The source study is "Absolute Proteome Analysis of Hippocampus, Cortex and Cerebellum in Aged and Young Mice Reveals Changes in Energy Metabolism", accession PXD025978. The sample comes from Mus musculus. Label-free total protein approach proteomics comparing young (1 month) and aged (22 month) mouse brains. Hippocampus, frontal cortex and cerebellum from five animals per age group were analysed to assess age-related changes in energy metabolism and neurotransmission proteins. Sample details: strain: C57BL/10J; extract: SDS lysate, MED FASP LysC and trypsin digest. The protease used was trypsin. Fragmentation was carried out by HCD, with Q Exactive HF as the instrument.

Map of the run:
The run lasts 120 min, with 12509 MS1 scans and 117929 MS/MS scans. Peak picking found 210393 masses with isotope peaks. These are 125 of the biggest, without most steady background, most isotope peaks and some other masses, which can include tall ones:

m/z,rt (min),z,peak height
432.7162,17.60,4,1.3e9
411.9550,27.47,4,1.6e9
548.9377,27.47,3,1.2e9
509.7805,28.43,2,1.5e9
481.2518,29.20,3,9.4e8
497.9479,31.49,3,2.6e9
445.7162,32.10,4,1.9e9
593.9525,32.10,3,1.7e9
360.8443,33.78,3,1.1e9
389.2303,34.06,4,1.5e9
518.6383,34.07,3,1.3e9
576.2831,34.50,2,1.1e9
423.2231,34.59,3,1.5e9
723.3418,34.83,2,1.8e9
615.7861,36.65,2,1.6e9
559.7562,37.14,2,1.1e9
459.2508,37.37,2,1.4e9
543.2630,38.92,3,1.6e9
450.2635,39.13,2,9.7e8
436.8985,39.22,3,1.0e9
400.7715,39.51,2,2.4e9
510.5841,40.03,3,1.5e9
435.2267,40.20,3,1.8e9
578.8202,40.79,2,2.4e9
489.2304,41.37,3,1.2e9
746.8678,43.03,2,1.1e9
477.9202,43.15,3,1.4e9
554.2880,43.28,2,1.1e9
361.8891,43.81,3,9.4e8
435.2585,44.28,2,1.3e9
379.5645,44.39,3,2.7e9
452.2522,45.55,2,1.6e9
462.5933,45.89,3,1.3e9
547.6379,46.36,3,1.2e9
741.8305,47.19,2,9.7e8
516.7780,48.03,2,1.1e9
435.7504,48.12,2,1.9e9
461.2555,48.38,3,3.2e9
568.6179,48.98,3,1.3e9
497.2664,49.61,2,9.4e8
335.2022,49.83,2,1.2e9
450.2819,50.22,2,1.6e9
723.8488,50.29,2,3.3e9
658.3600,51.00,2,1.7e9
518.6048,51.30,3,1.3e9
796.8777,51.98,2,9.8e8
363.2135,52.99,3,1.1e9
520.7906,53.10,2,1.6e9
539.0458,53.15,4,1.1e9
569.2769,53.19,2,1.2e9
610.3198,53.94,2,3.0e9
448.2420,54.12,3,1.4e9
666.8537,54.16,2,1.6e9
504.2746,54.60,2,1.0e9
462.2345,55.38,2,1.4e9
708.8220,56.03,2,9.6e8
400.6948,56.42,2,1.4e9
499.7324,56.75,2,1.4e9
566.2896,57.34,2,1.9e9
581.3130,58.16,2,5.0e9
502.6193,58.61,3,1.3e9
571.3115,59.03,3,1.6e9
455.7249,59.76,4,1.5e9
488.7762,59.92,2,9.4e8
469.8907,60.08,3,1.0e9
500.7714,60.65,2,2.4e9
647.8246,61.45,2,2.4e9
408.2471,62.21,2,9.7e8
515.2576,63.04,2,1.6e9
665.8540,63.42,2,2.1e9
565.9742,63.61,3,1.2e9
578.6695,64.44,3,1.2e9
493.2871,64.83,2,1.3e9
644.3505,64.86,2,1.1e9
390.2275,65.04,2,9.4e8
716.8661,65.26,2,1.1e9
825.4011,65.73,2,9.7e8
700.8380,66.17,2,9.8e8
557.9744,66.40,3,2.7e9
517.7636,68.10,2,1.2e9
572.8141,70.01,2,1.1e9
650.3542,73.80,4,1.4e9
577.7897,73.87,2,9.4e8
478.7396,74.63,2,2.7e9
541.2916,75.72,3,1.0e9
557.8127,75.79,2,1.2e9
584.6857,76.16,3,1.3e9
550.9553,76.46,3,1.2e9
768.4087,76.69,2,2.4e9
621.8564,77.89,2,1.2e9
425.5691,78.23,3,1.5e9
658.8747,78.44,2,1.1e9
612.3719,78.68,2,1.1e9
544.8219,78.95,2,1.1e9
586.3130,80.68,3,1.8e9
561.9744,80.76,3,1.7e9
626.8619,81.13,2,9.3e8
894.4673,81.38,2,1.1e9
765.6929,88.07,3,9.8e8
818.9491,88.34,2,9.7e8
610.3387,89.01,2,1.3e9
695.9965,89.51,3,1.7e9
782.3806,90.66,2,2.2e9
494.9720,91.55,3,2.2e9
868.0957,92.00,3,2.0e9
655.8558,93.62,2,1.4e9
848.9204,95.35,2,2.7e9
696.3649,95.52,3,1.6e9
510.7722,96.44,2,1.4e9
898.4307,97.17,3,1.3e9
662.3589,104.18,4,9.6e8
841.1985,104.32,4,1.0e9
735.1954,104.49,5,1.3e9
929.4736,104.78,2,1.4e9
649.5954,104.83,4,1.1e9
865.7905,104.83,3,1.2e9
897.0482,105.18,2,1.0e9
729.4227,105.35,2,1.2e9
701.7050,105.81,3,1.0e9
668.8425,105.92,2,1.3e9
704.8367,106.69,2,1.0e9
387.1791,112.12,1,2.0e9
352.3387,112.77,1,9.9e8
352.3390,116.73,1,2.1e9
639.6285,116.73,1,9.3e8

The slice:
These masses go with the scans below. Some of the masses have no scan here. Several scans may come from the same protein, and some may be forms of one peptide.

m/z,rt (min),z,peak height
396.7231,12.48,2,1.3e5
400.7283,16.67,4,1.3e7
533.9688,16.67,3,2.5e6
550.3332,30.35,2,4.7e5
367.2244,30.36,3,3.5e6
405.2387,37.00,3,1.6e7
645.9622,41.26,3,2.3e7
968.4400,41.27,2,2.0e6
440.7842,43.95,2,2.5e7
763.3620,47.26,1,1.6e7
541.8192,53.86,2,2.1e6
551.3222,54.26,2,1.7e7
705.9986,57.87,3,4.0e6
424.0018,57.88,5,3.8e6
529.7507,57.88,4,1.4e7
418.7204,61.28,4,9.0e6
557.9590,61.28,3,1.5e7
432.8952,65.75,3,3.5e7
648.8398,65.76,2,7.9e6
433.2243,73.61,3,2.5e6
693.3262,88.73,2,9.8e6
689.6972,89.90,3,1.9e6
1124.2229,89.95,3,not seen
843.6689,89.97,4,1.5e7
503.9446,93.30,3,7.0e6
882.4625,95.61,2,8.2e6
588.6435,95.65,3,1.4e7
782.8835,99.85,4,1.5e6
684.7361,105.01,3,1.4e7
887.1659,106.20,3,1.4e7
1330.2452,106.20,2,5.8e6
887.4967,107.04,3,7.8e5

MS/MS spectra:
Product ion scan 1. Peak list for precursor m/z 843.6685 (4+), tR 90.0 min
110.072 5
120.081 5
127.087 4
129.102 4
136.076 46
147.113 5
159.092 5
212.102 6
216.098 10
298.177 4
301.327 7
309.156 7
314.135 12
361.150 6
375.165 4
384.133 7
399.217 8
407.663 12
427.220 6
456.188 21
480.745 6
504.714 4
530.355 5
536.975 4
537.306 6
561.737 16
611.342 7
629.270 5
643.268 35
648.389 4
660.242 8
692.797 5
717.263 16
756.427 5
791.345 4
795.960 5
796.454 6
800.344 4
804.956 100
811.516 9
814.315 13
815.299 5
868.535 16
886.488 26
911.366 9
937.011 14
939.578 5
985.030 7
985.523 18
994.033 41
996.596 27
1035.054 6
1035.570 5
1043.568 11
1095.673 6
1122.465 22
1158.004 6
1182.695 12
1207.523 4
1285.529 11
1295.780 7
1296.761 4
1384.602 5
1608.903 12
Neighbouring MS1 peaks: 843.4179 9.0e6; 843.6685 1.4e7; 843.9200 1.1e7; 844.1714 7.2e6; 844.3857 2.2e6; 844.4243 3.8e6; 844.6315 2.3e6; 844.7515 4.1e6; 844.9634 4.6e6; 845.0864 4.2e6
Best hit: MDHFEGPPPNYVNTYPTDLSVGAGPAILRNK isolated at M+1
Match confidence: 99%
Fragment assignments:
immonium H 110.072
immonium F 120.081
y1-H2O 129.102
immonium Y 136.076
y1 147.113
internal-PN 212.102
internal-NT 216.098
internal-PPN 309.156
internal-PTD 314.135
internal-PNY 375.165
b3 384.133
b7^2+ 407.663
internal-PTDL 427.220
b8^2+ 456.188
b9^2+ 504.714
y16^3+ 536.975
y16^3+ iso1 537.306
b10^2+ 561.737
b11^2+ 643.268
y13^2+ 648.389
b5 660.242
b12^2+ 692.797
b6 717.263
y15^2+ 756.427
b14-H2O^2+ 791.345
b14^2+ 800.344
y16^2+ 804.956
y7 811.516
b7 814.315
y8 868.535
y17^2+ 886.488
b8 911.366
y18^2+ 937.011
y9 939.578
y19-H2O^2+ 985.030
y19-NH3^2+ 985.523
y19^2+ 994.033
y10 996.596
y20-NH3^2+ 1035.054
y20^2+ 1043.568
b10 1122.465
y12 1182.695
b11 1285.529
y13 1295.780
b12 1384.602
y16 1608.903

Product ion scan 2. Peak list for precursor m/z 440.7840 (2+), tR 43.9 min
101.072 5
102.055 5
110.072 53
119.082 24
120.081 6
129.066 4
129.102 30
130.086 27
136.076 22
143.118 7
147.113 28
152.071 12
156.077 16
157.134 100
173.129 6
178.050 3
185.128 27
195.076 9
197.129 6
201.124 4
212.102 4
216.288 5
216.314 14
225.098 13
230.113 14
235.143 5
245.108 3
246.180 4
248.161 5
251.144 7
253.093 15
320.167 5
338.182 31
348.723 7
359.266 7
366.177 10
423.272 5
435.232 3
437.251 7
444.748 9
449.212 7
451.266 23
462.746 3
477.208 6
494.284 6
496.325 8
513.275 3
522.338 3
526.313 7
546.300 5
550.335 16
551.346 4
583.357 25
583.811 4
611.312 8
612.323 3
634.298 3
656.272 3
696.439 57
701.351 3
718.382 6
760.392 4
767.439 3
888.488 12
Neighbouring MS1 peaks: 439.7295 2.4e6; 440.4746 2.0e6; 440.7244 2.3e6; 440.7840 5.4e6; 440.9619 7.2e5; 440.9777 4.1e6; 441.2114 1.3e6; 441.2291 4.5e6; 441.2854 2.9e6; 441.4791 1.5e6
Best hit: AILSHLVK
Match confidence: 99%
Fragment assignments:
immonium H 110.072
y1-H2O 129.102
y1-NH3 130.086
y1 147.113
a2 157.134
internal-LS-CO 173.129
b2 185.128
internal-LS 201.124
internal-SH 225.098
y2 246.180
internal-LSH 338.182
y6^2+ 348.723
y3 359.266
internal-SHLV 437.251
internal-ILSH 451.266
y4 496.325
y5 583.357
y6 696.439

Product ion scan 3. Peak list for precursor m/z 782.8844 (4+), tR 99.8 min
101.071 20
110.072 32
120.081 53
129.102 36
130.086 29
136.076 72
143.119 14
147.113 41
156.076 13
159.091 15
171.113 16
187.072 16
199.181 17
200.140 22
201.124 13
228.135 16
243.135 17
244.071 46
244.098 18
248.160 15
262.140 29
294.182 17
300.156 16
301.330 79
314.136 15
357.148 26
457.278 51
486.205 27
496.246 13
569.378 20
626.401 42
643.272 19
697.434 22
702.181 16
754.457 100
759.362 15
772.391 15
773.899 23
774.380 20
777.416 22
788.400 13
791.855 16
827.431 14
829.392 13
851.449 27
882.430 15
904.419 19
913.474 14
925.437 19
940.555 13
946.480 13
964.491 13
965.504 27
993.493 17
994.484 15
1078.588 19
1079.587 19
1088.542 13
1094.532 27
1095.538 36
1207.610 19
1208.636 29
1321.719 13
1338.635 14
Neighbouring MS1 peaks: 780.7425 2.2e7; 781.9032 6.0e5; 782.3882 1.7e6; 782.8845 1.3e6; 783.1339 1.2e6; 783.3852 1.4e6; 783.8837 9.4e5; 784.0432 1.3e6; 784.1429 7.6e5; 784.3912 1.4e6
Best hit: MDHFEGPPPNYVNTYPTDLSVGAGPAILR
Match confidence: 60%
Fragment assignments:
immonium H 110.072
immonium F 120.081
immonium Y 136.076
internal-VGA 228.135
internal-PTD 314.136
y5 569.378
y6 626.401
b11^2+ 643.272
y7 697.434
y8 754.457
y10 940.555

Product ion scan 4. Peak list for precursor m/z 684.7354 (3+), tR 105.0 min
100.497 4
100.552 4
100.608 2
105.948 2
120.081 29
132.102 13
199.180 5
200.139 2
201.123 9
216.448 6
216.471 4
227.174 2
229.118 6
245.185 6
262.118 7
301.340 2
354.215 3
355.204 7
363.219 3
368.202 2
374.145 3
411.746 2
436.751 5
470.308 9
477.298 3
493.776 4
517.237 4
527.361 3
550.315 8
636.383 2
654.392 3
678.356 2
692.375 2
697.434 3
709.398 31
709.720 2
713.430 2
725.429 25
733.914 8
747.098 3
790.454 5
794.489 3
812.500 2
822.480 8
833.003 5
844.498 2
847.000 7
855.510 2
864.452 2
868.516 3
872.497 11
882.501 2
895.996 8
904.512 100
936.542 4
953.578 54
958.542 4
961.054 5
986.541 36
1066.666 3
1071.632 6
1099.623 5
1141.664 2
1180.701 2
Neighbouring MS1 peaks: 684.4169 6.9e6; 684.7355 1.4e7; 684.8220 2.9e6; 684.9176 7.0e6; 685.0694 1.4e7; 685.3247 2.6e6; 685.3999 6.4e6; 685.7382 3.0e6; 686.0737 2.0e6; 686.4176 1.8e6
Best hit: TRVLPSAFNIPNRILDIL
Match confidence: 99%
Fragment assignments:
immonium F 120.081
y1 132.102
internal-LD-CO 201.123
y2-H2O 227.174
internal-LD 229.118
y2 245.185
internal-FN 262.118
b7-H2O^2+ 354.215
b7^2+ 363.219
internal-PNR 368.202
b8^2+ 436.751
b4 470.308
y8^2+ 477.298
b9^2+ 493.776
internal-PSAFN 517.237
b10^2+ 550.315
b6-H2O 636.383
b6 654.392
a7 697.434
internal-PNRILD 709.398
b7 725.429
b13^2+ 733.914
b14^2+ 790.454
a8 844.498
b15^2+ 847.000
b8 872.497
b16-NH3^2+ 895.996
b16^2+ 904.512
y8-NH3 936.542
y8 953.578
a9 958.542
b17^2+ 961.054
b9 986.541
y9 1066.666
a10 1071.632
b10 1099.623
y10 1180.701

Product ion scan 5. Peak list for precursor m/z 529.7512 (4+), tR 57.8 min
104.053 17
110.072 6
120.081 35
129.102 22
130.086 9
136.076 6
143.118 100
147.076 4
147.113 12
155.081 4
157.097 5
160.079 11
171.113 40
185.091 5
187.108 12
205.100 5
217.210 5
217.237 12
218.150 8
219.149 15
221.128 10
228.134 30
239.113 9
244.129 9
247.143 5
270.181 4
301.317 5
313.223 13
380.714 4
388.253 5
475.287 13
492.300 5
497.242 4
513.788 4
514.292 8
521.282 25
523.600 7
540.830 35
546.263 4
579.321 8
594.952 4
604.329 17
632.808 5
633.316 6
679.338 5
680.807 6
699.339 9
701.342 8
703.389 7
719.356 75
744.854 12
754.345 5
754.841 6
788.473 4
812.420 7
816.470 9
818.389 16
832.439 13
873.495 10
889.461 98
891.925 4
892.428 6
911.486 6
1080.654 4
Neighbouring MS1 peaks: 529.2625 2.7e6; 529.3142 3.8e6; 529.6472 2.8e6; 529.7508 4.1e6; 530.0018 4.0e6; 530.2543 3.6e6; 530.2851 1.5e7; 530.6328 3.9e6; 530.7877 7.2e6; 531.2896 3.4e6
Best hit: MTTFFSHNFNEDRWRK
Match confidence: 99%
Fragment assignments:
immonium M 104.053
immonium H 110.072
immonium F 120.081
y1-H2O 129.102
y1-NH3 130.086
y1 147.113
a2 205.100
y5^2+ 380.714
internal-TTFF 497.242
y13^3+ 594.952
y9^2+ 632.808
y10^2+ 701.342
y11^2+ 744.854
y12^2+ 818.389
y6 889.461
y13^2+ 891.925
y13^2+ iso1 892.428
Further peaks fit a co-eluting peptide: GLGLDESGLAK (2+), giving b2 171.113, y2 218.150, b3 228.134, y4 388.253, y5 475.287, y6 604.329, y7 719.356, y8 832.439

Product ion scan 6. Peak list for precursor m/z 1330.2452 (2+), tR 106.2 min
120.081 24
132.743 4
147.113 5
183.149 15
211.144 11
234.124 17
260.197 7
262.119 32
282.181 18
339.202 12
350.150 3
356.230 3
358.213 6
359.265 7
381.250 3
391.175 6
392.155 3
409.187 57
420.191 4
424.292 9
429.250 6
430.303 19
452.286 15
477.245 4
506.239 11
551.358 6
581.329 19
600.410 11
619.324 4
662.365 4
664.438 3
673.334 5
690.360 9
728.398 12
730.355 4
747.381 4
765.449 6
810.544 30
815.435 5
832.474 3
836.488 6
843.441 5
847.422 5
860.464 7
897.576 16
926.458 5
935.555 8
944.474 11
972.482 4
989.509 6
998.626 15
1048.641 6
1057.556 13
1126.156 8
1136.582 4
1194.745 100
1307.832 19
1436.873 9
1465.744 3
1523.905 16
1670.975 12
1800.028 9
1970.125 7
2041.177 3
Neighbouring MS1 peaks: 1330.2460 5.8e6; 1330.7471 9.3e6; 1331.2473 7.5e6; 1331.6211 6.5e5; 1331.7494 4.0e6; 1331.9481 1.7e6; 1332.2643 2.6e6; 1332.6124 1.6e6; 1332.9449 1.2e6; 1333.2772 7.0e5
Best hit: NFFPIAGLEFSELPVTSPLGIAVIK
Match confidence: 99%
Fragment assignments:
immonium F 120.081
y1 147.113
internal-PI-CO 183.149
internal-PI 211.144
a2 234.124
y2 260.197
b2 262.119
internal-PIA 282.181
internal-PIAG 339.202
internal-FPI 358.213
y3 359.265
internal-PLGI 381.250
b3-H2O 391.175
b3 409.187
internal-FPIA 429.250
y4 430.303
internal-PIAGL 452.286
b4 506.239
internal-PLGIAV 551.358
internal-PIAGLE 581.329
y6 600.410
b5 619.324
a6 662.365
b6-NH3 673.334
b6 690.360
b7-NH3 730.355
b7 747.381
y8 810.544
a8 832.474
b8-NH3 843.441
b8 860.464
y9 897.576
b9-NH3 972.482
b9 989.509
y10 998.626
y22^2+ 1126.156
b10 1136.582
y12 1194.745
y13 1307.832
y14 1436.873
b13 1465.744
y15 1523.905
y16 1670.975
y17 1800.028
y19 1970.125

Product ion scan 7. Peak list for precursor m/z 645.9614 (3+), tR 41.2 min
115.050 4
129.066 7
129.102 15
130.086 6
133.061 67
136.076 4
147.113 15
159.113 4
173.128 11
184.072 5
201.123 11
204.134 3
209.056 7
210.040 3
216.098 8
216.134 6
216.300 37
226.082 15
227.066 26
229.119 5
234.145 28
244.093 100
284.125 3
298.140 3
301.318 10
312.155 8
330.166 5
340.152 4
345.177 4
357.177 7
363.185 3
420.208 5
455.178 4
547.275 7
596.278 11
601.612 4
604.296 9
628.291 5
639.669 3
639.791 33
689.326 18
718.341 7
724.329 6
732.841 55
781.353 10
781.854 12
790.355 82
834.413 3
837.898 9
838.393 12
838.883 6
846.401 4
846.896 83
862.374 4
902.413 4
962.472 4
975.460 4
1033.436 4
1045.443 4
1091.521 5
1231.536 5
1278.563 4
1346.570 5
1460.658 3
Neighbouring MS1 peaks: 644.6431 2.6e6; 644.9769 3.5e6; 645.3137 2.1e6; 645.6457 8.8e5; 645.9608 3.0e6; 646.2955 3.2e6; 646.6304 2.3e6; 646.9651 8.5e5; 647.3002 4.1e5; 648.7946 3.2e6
Best hit: DQLDSVSGRMENGPSESK
Match confidence: 99%
Fragment assignments:
y1-H2O 129.102
y1-NH3 130.086
y1 147.113
internal-LD-CO 201.123
a2 216.098
y2-H2O 216.134
b2-H2O 226.082
b2-NH3 227.066
internal-LD 229.119
y2 234.145
b2 244.093
b3-NH3 340.152
y3-H2O 345.177
b3 357.177
y3 363.185
b4-NH3 455.178
y5 547.275
y11^2+ 596.278
y6 604.296
y12^2+ 639.791
y13^2+ 689.326
y7 718.341
y14-NH3^2+ 724.329
y14^2+ 732.841
y15-H2O^2+ 781.353
y15-H2O^2+ iso1 781.854
y15^2+ 790.355
y16-H2O^2+ 837.898
y16-H2O^2+ iso1 838.393
y16^2+ 846.896
y17-NH3^2+ 902.413
y12 1278.563

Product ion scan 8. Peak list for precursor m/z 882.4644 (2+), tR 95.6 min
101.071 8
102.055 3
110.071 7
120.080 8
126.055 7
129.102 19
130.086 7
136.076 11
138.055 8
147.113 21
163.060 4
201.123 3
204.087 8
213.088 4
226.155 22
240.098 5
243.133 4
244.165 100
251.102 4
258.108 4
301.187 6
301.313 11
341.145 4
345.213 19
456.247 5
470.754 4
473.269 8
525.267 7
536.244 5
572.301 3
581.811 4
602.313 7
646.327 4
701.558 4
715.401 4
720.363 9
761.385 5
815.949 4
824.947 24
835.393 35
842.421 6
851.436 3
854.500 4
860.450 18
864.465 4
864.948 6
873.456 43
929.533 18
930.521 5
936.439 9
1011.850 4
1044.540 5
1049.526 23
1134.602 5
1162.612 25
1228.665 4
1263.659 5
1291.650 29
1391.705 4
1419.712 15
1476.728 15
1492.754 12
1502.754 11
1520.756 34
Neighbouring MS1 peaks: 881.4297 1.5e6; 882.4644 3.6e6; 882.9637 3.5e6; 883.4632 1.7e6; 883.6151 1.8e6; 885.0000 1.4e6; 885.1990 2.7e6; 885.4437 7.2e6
Best hit: DYTRALDTLLEQTPK
Match confidence: 99%
Fragment assignments:
immonium Q 101.071
immonium E 102.055
y1-H2O 129.102
y1-NH3 130.086
immonium Y 136.076
y1 147.113
y2-H2O 226.155
internal-EQ-H2O 240.098
internal-LE 243.133
y2 244.165
a2 251.102
internal-EQ 258.108
y3 345.213
y4-NH3 456.247
y4 473.269
b9^2+ 525.267
b4 536.244
b10^2+ 581.811
y5 602.313
b11^2+ 646.327
y6 715.401
b6 720.363
y14-H2O^2+ 815.949
y14^2+ 824.947
b7 835.393
p-H2O^2+ 873.456
y8 929.533
b8 936.439
y9 1044.540
b9 1049.526
b10 1162.612
y11 1228.665
a11 1263.659
b11 1291.650
a12 1391.705
b12 1419.712
a13 1492.754
b13-H2O 1502.754
b13 1520.756

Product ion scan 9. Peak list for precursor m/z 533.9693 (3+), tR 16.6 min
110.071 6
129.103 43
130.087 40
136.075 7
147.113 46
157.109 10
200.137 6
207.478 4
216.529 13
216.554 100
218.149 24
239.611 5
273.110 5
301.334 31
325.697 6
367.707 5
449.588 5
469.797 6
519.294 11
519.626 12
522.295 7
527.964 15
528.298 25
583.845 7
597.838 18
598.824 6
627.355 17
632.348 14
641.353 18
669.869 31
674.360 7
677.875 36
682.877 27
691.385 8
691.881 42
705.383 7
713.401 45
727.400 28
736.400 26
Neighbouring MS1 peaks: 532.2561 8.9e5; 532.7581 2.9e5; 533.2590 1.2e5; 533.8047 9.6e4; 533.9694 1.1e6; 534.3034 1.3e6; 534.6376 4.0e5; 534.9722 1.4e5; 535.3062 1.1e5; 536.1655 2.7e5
Best hit: RHLSRTISVSGSTAK
Match confidence: 90%
Fragment assignments:
immonium H 110.071
y1-H2O 129.103
y1-NH3 130.087
y1 147.113
y2 218.149
b5^2+ 325.697
b6-NH3^2+ 367.707
p-H2O^3+ 527.964
p-NH3^3+ 528.298
b11^2+ 597.838
b12-H2O^2+ 632.348
b12^2+ 641.353
b13-H2O^2+ 682.877
b13^2+ 691.881
y14-H2O^2+ 713.401
b14^2+ 727.400

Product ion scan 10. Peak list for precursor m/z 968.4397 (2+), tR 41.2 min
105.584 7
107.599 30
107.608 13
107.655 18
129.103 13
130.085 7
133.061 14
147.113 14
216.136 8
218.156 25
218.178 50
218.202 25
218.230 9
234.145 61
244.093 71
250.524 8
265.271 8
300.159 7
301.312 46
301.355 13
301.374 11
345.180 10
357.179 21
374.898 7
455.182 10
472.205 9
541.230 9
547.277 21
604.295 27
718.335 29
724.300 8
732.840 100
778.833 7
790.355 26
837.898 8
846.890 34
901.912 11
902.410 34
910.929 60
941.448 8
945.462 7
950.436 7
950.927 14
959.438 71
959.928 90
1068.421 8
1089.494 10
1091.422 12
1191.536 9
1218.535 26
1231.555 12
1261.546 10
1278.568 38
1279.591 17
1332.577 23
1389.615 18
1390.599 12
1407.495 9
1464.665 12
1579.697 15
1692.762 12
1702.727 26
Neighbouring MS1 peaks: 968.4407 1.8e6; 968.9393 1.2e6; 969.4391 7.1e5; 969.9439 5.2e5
Same neutral mass as scan 7, in a different charge state and at about the same time. Recurring here: scan 7's y2, y5, y6, y7, y12, y14^2+, y15^2+ and y16^2+.
Best hit: DQLDSVSGRMENGPSESK
Match confidence: 99%
Fragment assignments:
y1-H2O 129.103
y1-NH3 130.085
y1 147.113
y2-H2O 216.136
y2 234.145
b2 244.093
y3-H2O 345.180
b3 357.179
b4-NH3 455.182
b4 472.205
b5-H2O 541.230
y5 547.277
y6 604.295
y7 718.335
y14^2+ 732.840
b15-NH3^2+ 778.833
y15^2+ 790.355
y16-H2O^2+ 837.898
y16^2+ 846.890
y17-H2O^2+ 901.912
y17-NH3^2+ 902.410
y17^2+ 910.929
b9-NH3 941.448
p-H2O^2+ 959.438
p-NH3^2+ 959.928
b10 1089.494
y11 1191.536
b11 1218.535
y12-NH3 1261.546
y12 1278.568
b12 1332.577
b13 1389.615
y14 1464.665
y15 1579.697
y16 1692.762
b16 1702.727

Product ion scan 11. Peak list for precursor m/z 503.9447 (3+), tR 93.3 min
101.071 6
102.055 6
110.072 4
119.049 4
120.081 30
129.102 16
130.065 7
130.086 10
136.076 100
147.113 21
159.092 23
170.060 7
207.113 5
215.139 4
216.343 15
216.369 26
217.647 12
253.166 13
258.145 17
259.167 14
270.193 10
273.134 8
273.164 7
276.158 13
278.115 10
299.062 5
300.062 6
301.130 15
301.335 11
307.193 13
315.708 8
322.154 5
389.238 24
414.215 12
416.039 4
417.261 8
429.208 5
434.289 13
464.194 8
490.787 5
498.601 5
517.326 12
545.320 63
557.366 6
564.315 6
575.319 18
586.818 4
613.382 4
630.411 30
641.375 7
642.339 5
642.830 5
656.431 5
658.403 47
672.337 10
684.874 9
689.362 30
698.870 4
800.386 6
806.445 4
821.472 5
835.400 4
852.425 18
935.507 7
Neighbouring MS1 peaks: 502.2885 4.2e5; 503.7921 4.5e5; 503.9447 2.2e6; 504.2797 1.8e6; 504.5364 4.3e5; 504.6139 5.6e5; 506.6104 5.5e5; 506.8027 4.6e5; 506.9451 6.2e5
Best hit: LRFQLYNWLEK
Match confidence: 99%
Fragment assignments:
immonium Q 101.071
immonium E 102.055
immonium F 120.081
y1-H2O 129.102
y1-NH3 130.086
immonium Y 136.076
y1 147.113
immonium W 159.092
b2-NH3 253.166
y2-H2O 258.145
b2 270.193
internal-NW-CO 273.134
b4^2+ 273.164
y2 276.158
internal-YN 278.115
internal-NW 301.130
y3 389.238
y9^3+ 414.215
b3 417.261
internal-YNW 464.194
a4 517.326
b4 545.320
y4 575.319
a5 630.411
b5-NH3 641.375
b5 658.403
y5-NH3 672.337
y5 689.362
y10^2+ 698.870
b6 821.472
y6-NH3 835.400
y6 852.425
b7 935.507

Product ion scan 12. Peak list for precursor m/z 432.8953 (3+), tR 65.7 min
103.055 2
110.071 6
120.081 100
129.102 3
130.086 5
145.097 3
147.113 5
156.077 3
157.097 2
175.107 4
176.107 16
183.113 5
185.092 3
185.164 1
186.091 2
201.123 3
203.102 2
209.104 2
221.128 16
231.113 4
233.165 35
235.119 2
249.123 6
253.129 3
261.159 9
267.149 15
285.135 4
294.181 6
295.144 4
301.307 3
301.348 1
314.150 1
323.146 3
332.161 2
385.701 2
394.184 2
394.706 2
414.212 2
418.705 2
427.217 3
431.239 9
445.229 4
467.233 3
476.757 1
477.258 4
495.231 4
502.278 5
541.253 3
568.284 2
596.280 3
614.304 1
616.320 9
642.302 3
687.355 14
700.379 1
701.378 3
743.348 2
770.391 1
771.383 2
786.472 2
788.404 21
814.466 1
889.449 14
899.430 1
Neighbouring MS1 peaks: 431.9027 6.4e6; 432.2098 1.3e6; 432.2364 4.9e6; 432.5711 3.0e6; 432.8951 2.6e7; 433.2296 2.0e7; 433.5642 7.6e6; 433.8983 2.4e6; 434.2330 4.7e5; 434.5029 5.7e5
Best hit: LFFTTANAHFK
Match confidence: 99%
Fragment assignments:
immonium H 110.071
immonium F 120.081
y1-H2O 129.102
y1-NH3 130.086
y1 147.113
internal-TT-CO 175.107
internal-TT-H2O 185.092
internal-TT 203.102
internal-AH 209.104
internal-FT-CO 221.128
internal-FT-H2O 231.113
a2 233.165
internal-FT 249.123
b2 261.159
internal-FF-CO 267.149
internal-HF 285.135
y2 294.181
internal-FF 295.144
internal-NAH 323.146
y7-H2O^2+ 385.701
internal-ANAH 394.184
y7^2+ 394.706
y3-NH3 414.212
p-NH3^3+ 427.217
y3 431.239
y8^2+ 445.229
y4 502.278
y5 616.320
y6 687.355
y7-H2O 770.391
y7-NH3 771.383
y7 788.404
y8 889.449

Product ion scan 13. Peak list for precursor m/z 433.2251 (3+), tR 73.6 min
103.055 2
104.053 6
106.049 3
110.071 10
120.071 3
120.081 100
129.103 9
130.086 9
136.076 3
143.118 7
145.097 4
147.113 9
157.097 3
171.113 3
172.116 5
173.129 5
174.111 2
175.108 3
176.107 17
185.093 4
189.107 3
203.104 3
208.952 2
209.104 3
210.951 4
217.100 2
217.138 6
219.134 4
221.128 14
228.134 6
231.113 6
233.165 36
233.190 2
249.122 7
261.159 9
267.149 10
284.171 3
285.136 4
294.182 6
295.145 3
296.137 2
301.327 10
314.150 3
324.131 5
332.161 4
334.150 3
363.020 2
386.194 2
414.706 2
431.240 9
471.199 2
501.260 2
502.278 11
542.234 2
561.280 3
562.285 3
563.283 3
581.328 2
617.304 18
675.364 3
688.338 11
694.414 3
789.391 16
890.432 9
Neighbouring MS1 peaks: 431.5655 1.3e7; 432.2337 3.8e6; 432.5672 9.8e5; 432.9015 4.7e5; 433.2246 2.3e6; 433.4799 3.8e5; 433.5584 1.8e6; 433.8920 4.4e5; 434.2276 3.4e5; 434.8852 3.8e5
Compared with scan 12, the neutral mass is about 0.99 Da heavier. The peaks in common include that scan's b2, y1, y2, y3 and y4. Moved by the same mass: that scan's y5 to 617.304, y6 to 688.338, y7 to 789.391, y8 to 890.432.
Best hit: LFFTTAN(deam)AHFK
Match confidence: 99%
Fragment assignments:
immonium H 110.071
immonium F 120.081
y1-H2O 129.103
y1-NH3 130.086
y1 147.113
internal-TT-CO 175.108
internal-TT-H2O 185.093
internal-TT 203.104
internal-AH 209.104
internal-FT-CO 221.128
internal-FT-H2O 231.113
a2 233.165
internal-FT 249.122
b2 261.159
internal-FF-CO 267.149
internal-HF 285.136
y2 294.182
internal-FF 295.145
internal-N(deam)AH 324.131
y7-H2O^2+ 386.194
y3 431.240
internal-N(deam)AHF 471.199
y4 502.278
y5 617.304
y6 688.338
y7 789.391
y8 890.432

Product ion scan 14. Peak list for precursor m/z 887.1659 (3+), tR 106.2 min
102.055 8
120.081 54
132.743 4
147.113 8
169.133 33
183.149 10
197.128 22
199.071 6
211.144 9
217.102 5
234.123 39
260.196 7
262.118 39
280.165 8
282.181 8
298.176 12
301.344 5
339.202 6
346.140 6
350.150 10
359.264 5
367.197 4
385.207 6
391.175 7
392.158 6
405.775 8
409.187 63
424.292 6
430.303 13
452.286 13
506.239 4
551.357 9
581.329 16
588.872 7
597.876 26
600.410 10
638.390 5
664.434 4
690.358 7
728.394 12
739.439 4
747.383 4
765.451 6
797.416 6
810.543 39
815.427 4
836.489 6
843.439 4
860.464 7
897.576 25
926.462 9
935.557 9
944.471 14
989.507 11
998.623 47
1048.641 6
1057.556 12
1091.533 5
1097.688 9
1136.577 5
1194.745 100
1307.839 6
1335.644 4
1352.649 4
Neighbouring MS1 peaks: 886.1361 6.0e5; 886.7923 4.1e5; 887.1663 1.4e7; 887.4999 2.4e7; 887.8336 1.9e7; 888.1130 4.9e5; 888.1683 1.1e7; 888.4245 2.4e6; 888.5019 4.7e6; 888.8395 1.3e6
Same neutral mass as scan 6, in a different charge state and at about the same time. Shared peaks include scan 6's y3, y4, y6, y8, y9, y10, y12 and y13.
Best hit: NFFPIAGLEFSELPVTSPLGIAVIK
Match confidence: 99%
Fragment assignments:
immonium E 102.055
immonium F 120.081
y1 147.113
internal-PV-CO 169.133
internal-PI-CO 183.149
internal-PV 197.128
internal-PI 211.144
a2 234.123
y2 260.196
b2 262.118
internal-PVT-H2O 280.165
internal-PIA 282.181
internal-PVT 298.176
internal-PIAG 339.202
y3 359.264
internal-PVTS 385.207
b3-H2O 391.175
b3-NH3 392.158
y8^2+ 405.775
b3 409.187
y4 430.303
internal-PIAGL 452.286
b4 506.239
internal-PLGIAV 551.357
internal-PIAGLE 581.329
y12-H2O^2+ 588.872
y12^2+ 597.876
y6 600.410
b6 690.358
b7 747.383
y8 810.543
b8-NH3 843.439
b8 860.464
y9 897.576
b9 989.507
y10 998.623
y11 1097.688
b10 1136.577
y12 1194.745
y13 1307.839
b12 1352.649

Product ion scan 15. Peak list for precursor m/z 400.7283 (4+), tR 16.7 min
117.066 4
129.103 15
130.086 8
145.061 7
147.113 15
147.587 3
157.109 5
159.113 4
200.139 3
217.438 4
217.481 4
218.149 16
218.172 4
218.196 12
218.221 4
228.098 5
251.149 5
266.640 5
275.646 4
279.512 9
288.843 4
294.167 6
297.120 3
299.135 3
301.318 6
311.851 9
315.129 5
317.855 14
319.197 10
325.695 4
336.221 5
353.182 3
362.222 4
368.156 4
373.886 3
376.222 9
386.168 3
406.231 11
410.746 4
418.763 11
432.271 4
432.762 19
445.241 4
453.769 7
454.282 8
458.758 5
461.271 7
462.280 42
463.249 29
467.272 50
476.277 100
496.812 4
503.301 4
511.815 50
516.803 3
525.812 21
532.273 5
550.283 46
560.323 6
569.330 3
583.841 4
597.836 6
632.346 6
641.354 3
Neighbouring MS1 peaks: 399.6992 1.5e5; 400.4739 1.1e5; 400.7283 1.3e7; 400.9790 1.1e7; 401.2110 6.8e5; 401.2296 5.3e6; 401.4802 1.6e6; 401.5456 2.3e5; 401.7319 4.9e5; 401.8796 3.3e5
The same neutral mass as scan 9, in a different charge state and at about the same time. Recurring here: scan 9's b5^2+, b11^2+, b12^2+, y1 and y2.
Best hit: RHLSRTISVSGSTAK
Match confidence: 99%
Fragment assignments:
internal-SG-CO 117.066
y1-H2O 129.103
y1-NH3 130.086
internal-SG 145.061
y1 147.113
b2^2+ 147.587
y2-H2O 200.139
y2 218.149
b6^3+ 251.149
y6-H2O^2+ 266.640
y6^2+ 275.646
b7^3+ 288.843
b2 294.167
b8^3+ 317.855
y3 319.197
b5^2+ 325.695
b6^2+ 376.222
y4 406.231
b7^2+ 432.762
y5-H2O 445.241
y5 463.249
b8-H2O^2+ 467.272
b8^2+ 476.277
b9-H2O^2+ 516.803
b9^2+ 525.812
y6-H2O 532.273
y6 550.283
b10-H2O^2+ 560.323
b10^2+ 569.330
b11^2+ 597.836
b12-H2O^2+ 632.346
b12^2+ 641.354

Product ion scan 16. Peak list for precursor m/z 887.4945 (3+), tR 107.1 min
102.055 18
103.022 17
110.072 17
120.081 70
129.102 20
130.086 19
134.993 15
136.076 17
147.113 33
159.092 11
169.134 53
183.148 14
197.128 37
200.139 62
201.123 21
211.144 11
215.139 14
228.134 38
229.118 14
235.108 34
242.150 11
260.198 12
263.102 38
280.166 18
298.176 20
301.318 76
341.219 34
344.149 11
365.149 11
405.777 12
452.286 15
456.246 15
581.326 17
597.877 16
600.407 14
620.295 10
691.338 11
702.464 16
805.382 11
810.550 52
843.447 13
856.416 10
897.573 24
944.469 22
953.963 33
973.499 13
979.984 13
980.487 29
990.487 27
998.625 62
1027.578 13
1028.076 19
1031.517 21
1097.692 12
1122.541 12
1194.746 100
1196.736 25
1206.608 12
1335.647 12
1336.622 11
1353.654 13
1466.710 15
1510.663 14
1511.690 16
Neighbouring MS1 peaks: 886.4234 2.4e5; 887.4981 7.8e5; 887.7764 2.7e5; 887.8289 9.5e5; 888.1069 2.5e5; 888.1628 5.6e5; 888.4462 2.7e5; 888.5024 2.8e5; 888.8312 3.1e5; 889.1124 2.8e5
Relative to scan 14, this peptide measures about 0.99 Da heavier. The peaks in common include that scan's y6, y8, y8^2+, y9, y10, y11, y12 and y12^2+. Shifted by that mass: that scan's b2 to 263.102, b6 to 691.338, b9 to 990.487, b12 to 1353.654.
Best hit: N(deam)FFPIAGLEFSELPVTSPLGIAVIK
Match confidence: 98%
Fragment assignments:
immonium E 102.055
immonium F 120.081
y1-H2O 129.102
y1-NH3 130.086
y1 147.113
internal-PV-CO 169.134
internal-PI-CO 183.148
internal-PV 197.128
internal-VT 201.123
internal-PI 211.144
a2 235.108
internal-IAG 242.150
y2 260.198
b2 263.102
internal-PVT-H2O 280.166
internal-PVT 298.176
internal-GIAV 341.219
y8^2+ 405.777
internal-PIAGL 452.286
internal-PIAGLE 581.326
y12^2+ 597.877
y6 600.407
b6 691.338
y8 810.550
b8-H2O 843.447
y9 897.573
b9 990.487
y10 998.625
y11 1097.692
y12 1194.746
b12-NH3 1336.622
b12 1353.654
b13 1466.710

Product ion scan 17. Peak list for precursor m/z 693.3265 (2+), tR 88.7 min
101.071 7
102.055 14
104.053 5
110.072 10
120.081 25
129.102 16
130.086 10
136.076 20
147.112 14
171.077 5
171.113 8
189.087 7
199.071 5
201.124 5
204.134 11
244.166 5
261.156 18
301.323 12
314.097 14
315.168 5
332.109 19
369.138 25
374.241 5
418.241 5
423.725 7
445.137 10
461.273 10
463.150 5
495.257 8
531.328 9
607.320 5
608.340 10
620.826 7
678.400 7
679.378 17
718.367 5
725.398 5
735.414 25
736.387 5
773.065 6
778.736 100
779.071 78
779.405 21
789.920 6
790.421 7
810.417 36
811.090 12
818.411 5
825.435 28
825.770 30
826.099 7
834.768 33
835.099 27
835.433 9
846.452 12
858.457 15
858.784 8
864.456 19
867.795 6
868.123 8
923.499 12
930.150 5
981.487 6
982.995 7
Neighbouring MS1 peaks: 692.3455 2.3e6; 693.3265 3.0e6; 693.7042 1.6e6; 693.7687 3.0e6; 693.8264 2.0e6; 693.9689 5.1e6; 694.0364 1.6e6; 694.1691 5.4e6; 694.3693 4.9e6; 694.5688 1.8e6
Best hit: ESDMIMAFSINK
Match confidence: 99%
Fragment assignments:
a1 102.055
immonium M 104.053
immonium F 120.081
y1-H2O 129.102
y1-NH3 130.086
y1 147.112
a2 189.087
b2-H2O 199.071
y2 261.156
b3-H2O 314.097
internal-SIN 315.168
b3 332.109
y3 374.241
b4-H2O 445.137
y4 461.273
b4 463.150
y5 608.340
y6 679.378
y7 810.417
y8 923.499

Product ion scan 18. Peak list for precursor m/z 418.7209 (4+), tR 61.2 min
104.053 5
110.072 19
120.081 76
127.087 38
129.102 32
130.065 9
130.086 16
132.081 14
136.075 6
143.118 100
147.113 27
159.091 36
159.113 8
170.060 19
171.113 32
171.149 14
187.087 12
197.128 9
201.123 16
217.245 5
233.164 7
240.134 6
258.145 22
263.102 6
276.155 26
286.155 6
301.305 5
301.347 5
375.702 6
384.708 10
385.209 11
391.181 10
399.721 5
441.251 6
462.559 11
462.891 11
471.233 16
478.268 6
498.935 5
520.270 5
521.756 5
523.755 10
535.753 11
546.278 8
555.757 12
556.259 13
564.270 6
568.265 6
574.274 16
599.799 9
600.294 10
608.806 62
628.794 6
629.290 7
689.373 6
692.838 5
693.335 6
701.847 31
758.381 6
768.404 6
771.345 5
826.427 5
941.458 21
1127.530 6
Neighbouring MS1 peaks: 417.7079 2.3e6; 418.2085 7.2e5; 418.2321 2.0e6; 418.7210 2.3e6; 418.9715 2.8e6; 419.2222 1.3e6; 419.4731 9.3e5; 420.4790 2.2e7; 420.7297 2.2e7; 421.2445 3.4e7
Best hit: AVVWGLFRSQHDEK
Match confidence: 99%
Fragment assignments:
immonium H 110.072
immonium F 120.081
y1-H2O 129.102
y1-NH3 130.086
a2 143.118
y1 147.113
immonium W 159.091
b2 171.113
y3-H2O^2+ 187.087
y2-H2O 258.145
y2 276.155
internal-VW 286.155
y3 391.181
y8^2+ 523.755
y10-H2O^2+ 599.799
y10-NH3^2+ 600.294
y10^2+ 608.806
y11-H2O^2+ 692.838
y11-NH3^2+ 693.335
y11^2+ 701.847

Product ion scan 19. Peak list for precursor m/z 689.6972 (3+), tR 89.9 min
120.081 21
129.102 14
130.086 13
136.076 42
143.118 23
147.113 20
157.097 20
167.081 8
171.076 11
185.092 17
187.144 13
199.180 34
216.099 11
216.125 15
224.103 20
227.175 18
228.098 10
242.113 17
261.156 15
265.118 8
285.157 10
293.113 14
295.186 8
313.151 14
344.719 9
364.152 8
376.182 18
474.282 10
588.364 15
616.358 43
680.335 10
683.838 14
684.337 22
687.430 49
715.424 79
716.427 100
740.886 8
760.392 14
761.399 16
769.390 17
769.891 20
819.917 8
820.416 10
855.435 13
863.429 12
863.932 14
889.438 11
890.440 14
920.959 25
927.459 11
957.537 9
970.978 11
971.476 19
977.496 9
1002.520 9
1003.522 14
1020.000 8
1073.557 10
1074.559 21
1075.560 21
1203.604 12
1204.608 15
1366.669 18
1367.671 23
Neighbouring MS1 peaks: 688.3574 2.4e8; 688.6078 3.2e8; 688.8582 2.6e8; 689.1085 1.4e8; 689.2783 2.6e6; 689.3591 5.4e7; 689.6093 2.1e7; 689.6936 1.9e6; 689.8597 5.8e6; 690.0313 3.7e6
Best hit: ILMTELRTLATGYEVDGGK
Match confidence: 90%
Fragment assignments:
y1-H2O 129.102
y1-NH3 130.086
immonium Y 136.076
y1 147.113
a2 199.180
b2 227.175
y3 261.156
y4 376.182
y16^2+ 855.435
y17^2+ 920.959
y18^2+ 977.496
Further peaks fit a co-eluting peptide: GLFRAAVPSGASTGIYEALELRDNDK (4+), giving b4 474.282, b6 616.358, b7 715.424, y6 760.392, y7 889.438, y8 1002.520, y9 1073.557

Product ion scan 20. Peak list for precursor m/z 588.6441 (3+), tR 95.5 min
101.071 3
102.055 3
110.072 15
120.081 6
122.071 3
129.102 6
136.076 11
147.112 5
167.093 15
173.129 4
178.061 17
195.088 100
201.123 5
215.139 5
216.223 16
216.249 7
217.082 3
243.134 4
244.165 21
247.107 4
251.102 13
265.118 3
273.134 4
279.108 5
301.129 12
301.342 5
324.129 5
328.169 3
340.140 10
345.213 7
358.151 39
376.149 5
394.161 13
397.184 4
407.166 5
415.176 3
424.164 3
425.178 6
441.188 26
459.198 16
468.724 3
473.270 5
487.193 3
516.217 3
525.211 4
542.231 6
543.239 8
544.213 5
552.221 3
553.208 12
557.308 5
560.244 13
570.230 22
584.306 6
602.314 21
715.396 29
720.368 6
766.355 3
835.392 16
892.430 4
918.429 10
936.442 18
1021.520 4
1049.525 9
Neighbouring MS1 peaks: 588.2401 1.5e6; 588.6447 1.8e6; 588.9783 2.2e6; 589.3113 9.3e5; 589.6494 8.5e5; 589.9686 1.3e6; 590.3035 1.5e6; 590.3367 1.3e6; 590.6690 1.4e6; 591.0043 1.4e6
Same neutral mass as scan 8, at another charge and at about the same time. The peaks in common include that scan's b8, b9, y1, y2, y3, y4, y5 and y6.
Best hit: DYTRALDTLLEQTPK
Match confidence: 99%
Fragment assignments:
immonium Q 101.071
immonium E 102.055
y1-H2O 129.102
immonium Y 136.076
y1 147.112
y2 244.165
a2 251.102
y3 345.213
b8^2+ 468.724
y4 473.270
y5-H2O 584.306
y5 602.314
y6 715.396
b6 720.368
b7 835.392
b8-H2O 918.429
b8 936.442
b9 1049.525

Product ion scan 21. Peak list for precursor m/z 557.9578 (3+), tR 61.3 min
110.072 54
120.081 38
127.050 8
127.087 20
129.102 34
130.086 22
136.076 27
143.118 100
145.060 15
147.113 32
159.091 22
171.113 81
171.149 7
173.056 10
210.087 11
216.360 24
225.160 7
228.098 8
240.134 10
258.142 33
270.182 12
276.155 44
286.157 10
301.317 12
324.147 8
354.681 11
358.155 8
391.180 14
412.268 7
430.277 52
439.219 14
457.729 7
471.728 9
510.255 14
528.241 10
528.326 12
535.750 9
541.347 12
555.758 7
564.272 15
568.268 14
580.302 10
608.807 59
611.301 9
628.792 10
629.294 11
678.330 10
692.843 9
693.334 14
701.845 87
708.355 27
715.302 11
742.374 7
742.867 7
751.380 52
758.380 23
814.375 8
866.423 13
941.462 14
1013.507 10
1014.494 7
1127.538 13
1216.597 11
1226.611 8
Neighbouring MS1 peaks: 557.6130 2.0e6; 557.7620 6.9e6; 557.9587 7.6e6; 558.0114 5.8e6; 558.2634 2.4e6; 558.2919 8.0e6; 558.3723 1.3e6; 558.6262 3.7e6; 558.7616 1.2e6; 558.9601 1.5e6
The same neutral mass as scan 18, in a different charge state and at about the same time. Shared peaks include that scan's b2, y1, y2, y3, y10^2+ and y11^2+.
Best hit: AVVWGLFRSQHDEK
Match confidence: 99%
Fragment assignments:
immonium H 110.072
immonium F 120.081
y1-H2O 129.102
y1-NH3 130.086
a2 143.118
y1 147.113
immonium W 159.091
b2 171.113
y2-H2O 258.142
b3 270.182
y2 276.155
internal-VW 286.157
y3 391.180
y4 528.241
y9^2+ 580.302
y10^2+ 608.807
y11-H2O^2+ 692.843
y11-NH3^2+ 693.334
y11^2+ 701.845
y12-H2O^2+ 742.374
y12-NH3^2+ 742.867
y12^2+ 751.380
y10 1216.597
Further peaks fit a co-eluting peptide: DGTTDVTRTMHFGTPTAYEK (4+), giving b2 173.056, y3 439.219, y4 510.255, y5 611.301, y6 708.355, y8 866.423

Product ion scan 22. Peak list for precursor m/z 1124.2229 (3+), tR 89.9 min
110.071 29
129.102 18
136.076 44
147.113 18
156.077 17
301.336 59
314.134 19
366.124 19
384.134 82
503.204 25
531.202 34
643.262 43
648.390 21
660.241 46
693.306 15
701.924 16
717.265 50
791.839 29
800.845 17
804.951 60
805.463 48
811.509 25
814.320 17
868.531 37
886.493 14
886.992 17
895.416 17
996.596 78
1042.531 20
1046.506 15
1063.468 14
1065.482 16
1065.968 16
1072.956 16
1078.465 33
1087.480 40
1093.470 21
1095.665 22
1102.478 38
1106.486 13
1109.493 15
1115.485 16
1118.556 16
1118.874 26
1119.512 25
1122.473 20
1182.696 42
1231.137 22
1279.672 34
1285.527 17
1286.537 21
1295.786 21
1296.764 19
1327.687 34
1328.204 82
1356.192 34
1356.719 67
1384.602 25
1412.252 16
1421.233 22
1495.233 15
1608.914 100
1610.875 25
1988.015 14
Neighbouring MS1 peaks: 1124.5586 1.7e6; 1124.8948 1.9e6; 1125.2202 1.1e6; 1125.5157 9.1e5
Best hit: MDHFEGPPPNYVNTYPTDLSVGAGPAILRNK
Match confidence: 99%
Fragment assignments:
immonium H 110.071
y1-H2O 129.102
immonium Y 136.076
y1 147.113
internal-PTD 314.134
b3-H2O 366.124
b3 384.134
a4 503.204
b4 531.202
b11^2+ 643.262
y13^2+ 648.390
b5 660.241
b6 717.265
b14-NH3^2+ 791.839
y16^2+ 804.951
y7 811.509
b7 814.320
y8 868.531
y17^2+ 886.493
y17^2+ iso1 886.992
y10 996.596
y11 1095.665
p-NH3^3+ 1118.556
b10 1122.473
y12 1182.696
b11 1285.527
b11 iso1 1286.537
y13 1295.786
y25^2+ 1327.687
y26^2+ 1356.192
b12 1384.602
y16 1608.914

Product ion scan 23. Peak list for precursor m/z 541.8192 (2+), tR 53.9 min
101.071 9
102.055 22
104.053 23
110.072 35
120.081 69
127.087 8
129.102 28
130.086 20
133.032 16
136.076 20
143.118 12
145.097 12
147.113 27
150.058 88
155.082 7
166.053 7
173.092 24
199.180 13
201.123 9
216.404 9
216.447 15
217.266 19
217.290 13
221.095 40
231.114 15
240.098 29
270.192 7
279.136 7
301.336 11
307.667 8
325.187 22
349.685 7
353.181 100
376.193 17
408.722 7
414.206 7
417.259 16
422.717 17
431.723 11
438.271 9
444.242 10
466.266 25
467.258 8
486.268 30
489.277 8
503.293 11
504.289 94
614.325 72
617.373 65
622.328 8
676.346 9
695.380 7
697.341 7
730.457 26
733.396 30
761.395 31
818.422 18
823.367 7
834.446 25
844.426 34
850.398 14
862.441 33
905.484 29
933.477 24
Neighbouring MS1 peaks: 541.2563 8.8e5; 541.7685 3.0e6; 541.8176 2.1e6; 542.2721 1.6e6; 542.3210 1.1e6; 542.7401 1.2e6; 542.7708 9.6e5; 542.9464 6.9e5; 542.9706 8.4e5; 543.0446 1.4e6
Best hit: (pyro)-QQLLISGGRK
Match confidence: 99%
Fragment assignments:
immonium Q 101.071
y1-H2O 129.102
y1-NH3 130.086
y1 147.113
b2 240.098
a3 325.187
b3 353.181
y4 417.259
a4 438.271
b4 466.266
y5 504.289
y6 617.373
y7 730.457

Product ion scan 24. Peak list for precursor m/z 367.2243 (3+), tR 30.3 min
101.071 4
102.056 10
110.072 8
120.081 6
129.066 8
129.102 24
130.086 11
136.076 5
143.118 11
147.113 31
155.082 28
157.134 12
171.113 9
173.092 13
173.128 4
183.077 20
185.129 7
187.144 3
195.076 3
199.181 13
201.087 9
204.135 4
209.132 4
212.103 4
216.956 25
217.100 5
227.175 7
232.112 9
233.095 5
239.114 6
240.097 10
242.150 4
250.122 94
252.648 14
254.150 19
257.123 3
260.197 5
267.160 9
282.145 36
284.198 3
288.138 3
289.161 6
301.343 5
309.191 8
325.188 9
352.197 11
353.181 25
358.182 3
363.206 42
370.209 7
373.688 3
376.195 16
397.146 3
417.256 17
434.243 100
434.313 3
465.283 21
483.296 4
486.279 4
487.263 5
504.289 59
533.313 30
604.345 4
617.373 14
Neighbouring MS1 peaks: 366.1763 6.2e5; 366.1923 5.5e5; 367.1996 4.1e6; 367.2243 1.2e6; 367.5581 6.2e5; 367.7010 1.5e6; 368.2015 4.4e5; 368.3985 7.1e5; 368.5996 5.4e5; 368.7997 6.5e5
Compared with scan 23, the neutral mass is about 17.03 Da heavier. The peaks in common include scan 23's y1, y4, y5 and y6. Shifted by that mass: scan 23's b2 to 257.123, b3 to 370.209, b4 to 483.296.
Best hit: QQLLISGGRK
Match confidence: 99%
Fragment assignments:
a1 101.071
y1-H2O 129.102
y1-NH3 130.086
y1 147.113
y4^2+ 209.132
b2-H2O 239.114
b2-NH3 240.097
y5^2+ 252.648
b2 257.123
y6^2+ 309.191
b3-H2O 352.197
b3-NH3 353.181
internal-SGGR 358.182
b3 370.209
y4 417.256
b4-H2O 465.283
b4 483.296
y5-H2O 486.279
y5-NH3 487.263
y5 504.289
y6 617.373
Further peaks fit a co-eluting peptide: EAVAICK (2+), giving b2 201.087, y2 250.122, y3 363.206, y4 434.243, y5 533.313, y6 604.345

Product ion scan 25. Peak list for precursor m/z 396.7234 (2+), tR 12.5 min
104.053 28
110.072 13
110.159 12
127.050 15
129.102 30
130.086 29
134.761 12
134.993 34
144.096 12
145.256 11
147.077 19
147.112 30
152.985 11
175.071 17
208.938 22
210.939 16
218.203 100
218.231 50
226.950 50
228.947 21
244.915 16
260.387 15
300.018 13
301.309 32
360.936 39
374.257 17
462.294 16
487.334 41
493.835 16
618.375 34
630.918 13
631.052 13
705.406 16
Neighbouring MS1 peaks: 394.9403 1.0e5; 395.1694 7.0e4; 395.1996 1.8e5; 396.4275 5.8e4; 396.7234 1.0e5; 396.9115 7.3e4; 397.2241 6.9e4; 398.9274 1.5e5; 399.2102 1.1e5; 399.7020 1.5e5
Best hit: SSMLARK
Match confidence: 99%
Fragment assignments:
immonium M 104.053
y1-H2O 129.102
y1-NH3 130.086
a2 147.077
y1 147.112
b2 175.071
y4 487.334
y5 618.375
y6 705.406

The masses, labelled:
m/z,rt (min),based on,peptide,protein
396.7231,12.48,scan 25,SSMLARK,Dmxl2
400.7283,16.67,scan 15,RHLSRTISVSGSTAK,Dmxl2
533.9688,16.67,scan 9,RHLSRTISVSGSTAK,Dmxl2
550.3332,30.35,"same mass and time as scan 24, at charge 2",QQLLISGGRK,Dmxl2
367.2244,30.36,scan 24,QQLLISGGRK,Dmxl2
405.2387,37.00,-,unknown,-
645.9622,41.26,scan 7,DQLDSVSGRMENGPSESK,Dmxl2
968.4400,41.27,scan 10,DQLDSVSGRMENGPSESK,Dmxl2
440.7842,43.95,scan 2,AILSHLVK,Dmxl2 (or a close relative)
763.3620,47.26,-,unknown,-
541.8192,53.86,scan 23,(pyro)-QQLLISGGRK,Dmxl2
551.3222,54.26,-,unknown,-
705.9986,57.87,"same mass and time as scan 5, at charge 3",MTTFFSHNFNEDRWRK,Dmxl2
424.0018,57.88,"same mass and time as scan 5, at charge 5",MTTFFSHNFNEDRWRK,Dmxl2
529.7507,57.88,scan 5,MTTFFSHNFNEDRWRK,Dmxl2
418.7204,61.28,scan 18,AVVWGLFRSQHDEK,Dmxl2
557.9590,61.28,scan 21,AVVWGLFRSQHDEK,Dmxl2
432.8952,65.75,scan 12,LFFTTANAHFK,Dmxl2
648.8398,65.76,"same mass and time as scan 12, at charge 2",LFFTTANAHFK,Dmxl2
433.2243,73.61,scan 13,LFFTTAN(deam)AHFK,Dmxl2
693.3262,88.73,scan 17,ESDMIMAFSINK,Dmxl2
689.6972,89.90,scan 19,ILMTELRTLATGYEVDGGK,Dmxl2
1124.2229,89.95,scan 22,MDHFEGPPPNYVNTYPTDLSVGAGPAILRNK,Dmxl2
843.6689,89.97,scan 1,MDHFEGPPPNYVNTYPTDLSVGAGPAILRNK isolated at M+1,Dmxl2
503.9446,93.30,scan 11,LRFQLYNWLEK,Dmxl2
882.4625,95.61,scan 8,DYTRALDTLLEQTPK,Dmxl2
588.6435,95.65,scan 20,DYTRALDTLLEQTPK,Dmxl2
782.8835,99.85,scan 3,MDHFEGPPPNYVNTYPTDLSVGAGPAILR (uncertain),"Dmxl2, if the peptide is right"
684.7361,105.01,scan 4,TRVLPSAFNIPNRILDIL,Dmxl2
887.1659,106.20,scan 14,NFFPIAGLEFSELPVTSPLGIAVIK,Dmxl2
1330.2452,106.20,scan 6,NFFPIAGLEFSELPVTSPLGIAVIK,Dmxl2
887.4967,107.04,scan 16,N(deam)FFPIAGLEFSELPVTSPLGIAVIK,Dmxl2

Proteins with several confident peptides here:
- Scans 1, 2, 4, 5, 6, 7, 8, 9, 10, 11, 12, 13, 14, 15, 16, 17, 18, 19, 20, 21, 22, 23, 24 and 25: 15 peptides of DmX-like protein 2 (Dmxl2, Q8BPN8). These scans cover residues 1302-1308, 1365-1372, 1392-1406, 1676-1705, 1806-1820, 1883-1893, 1921-1938, 2045-2074, 2520-2544, 2557-2587, 2655-2666, 2908-2917 and 3015-3032 of its 3032 residues. 1 of the peptides could also come from a close relative. Scan 3 may belong here too.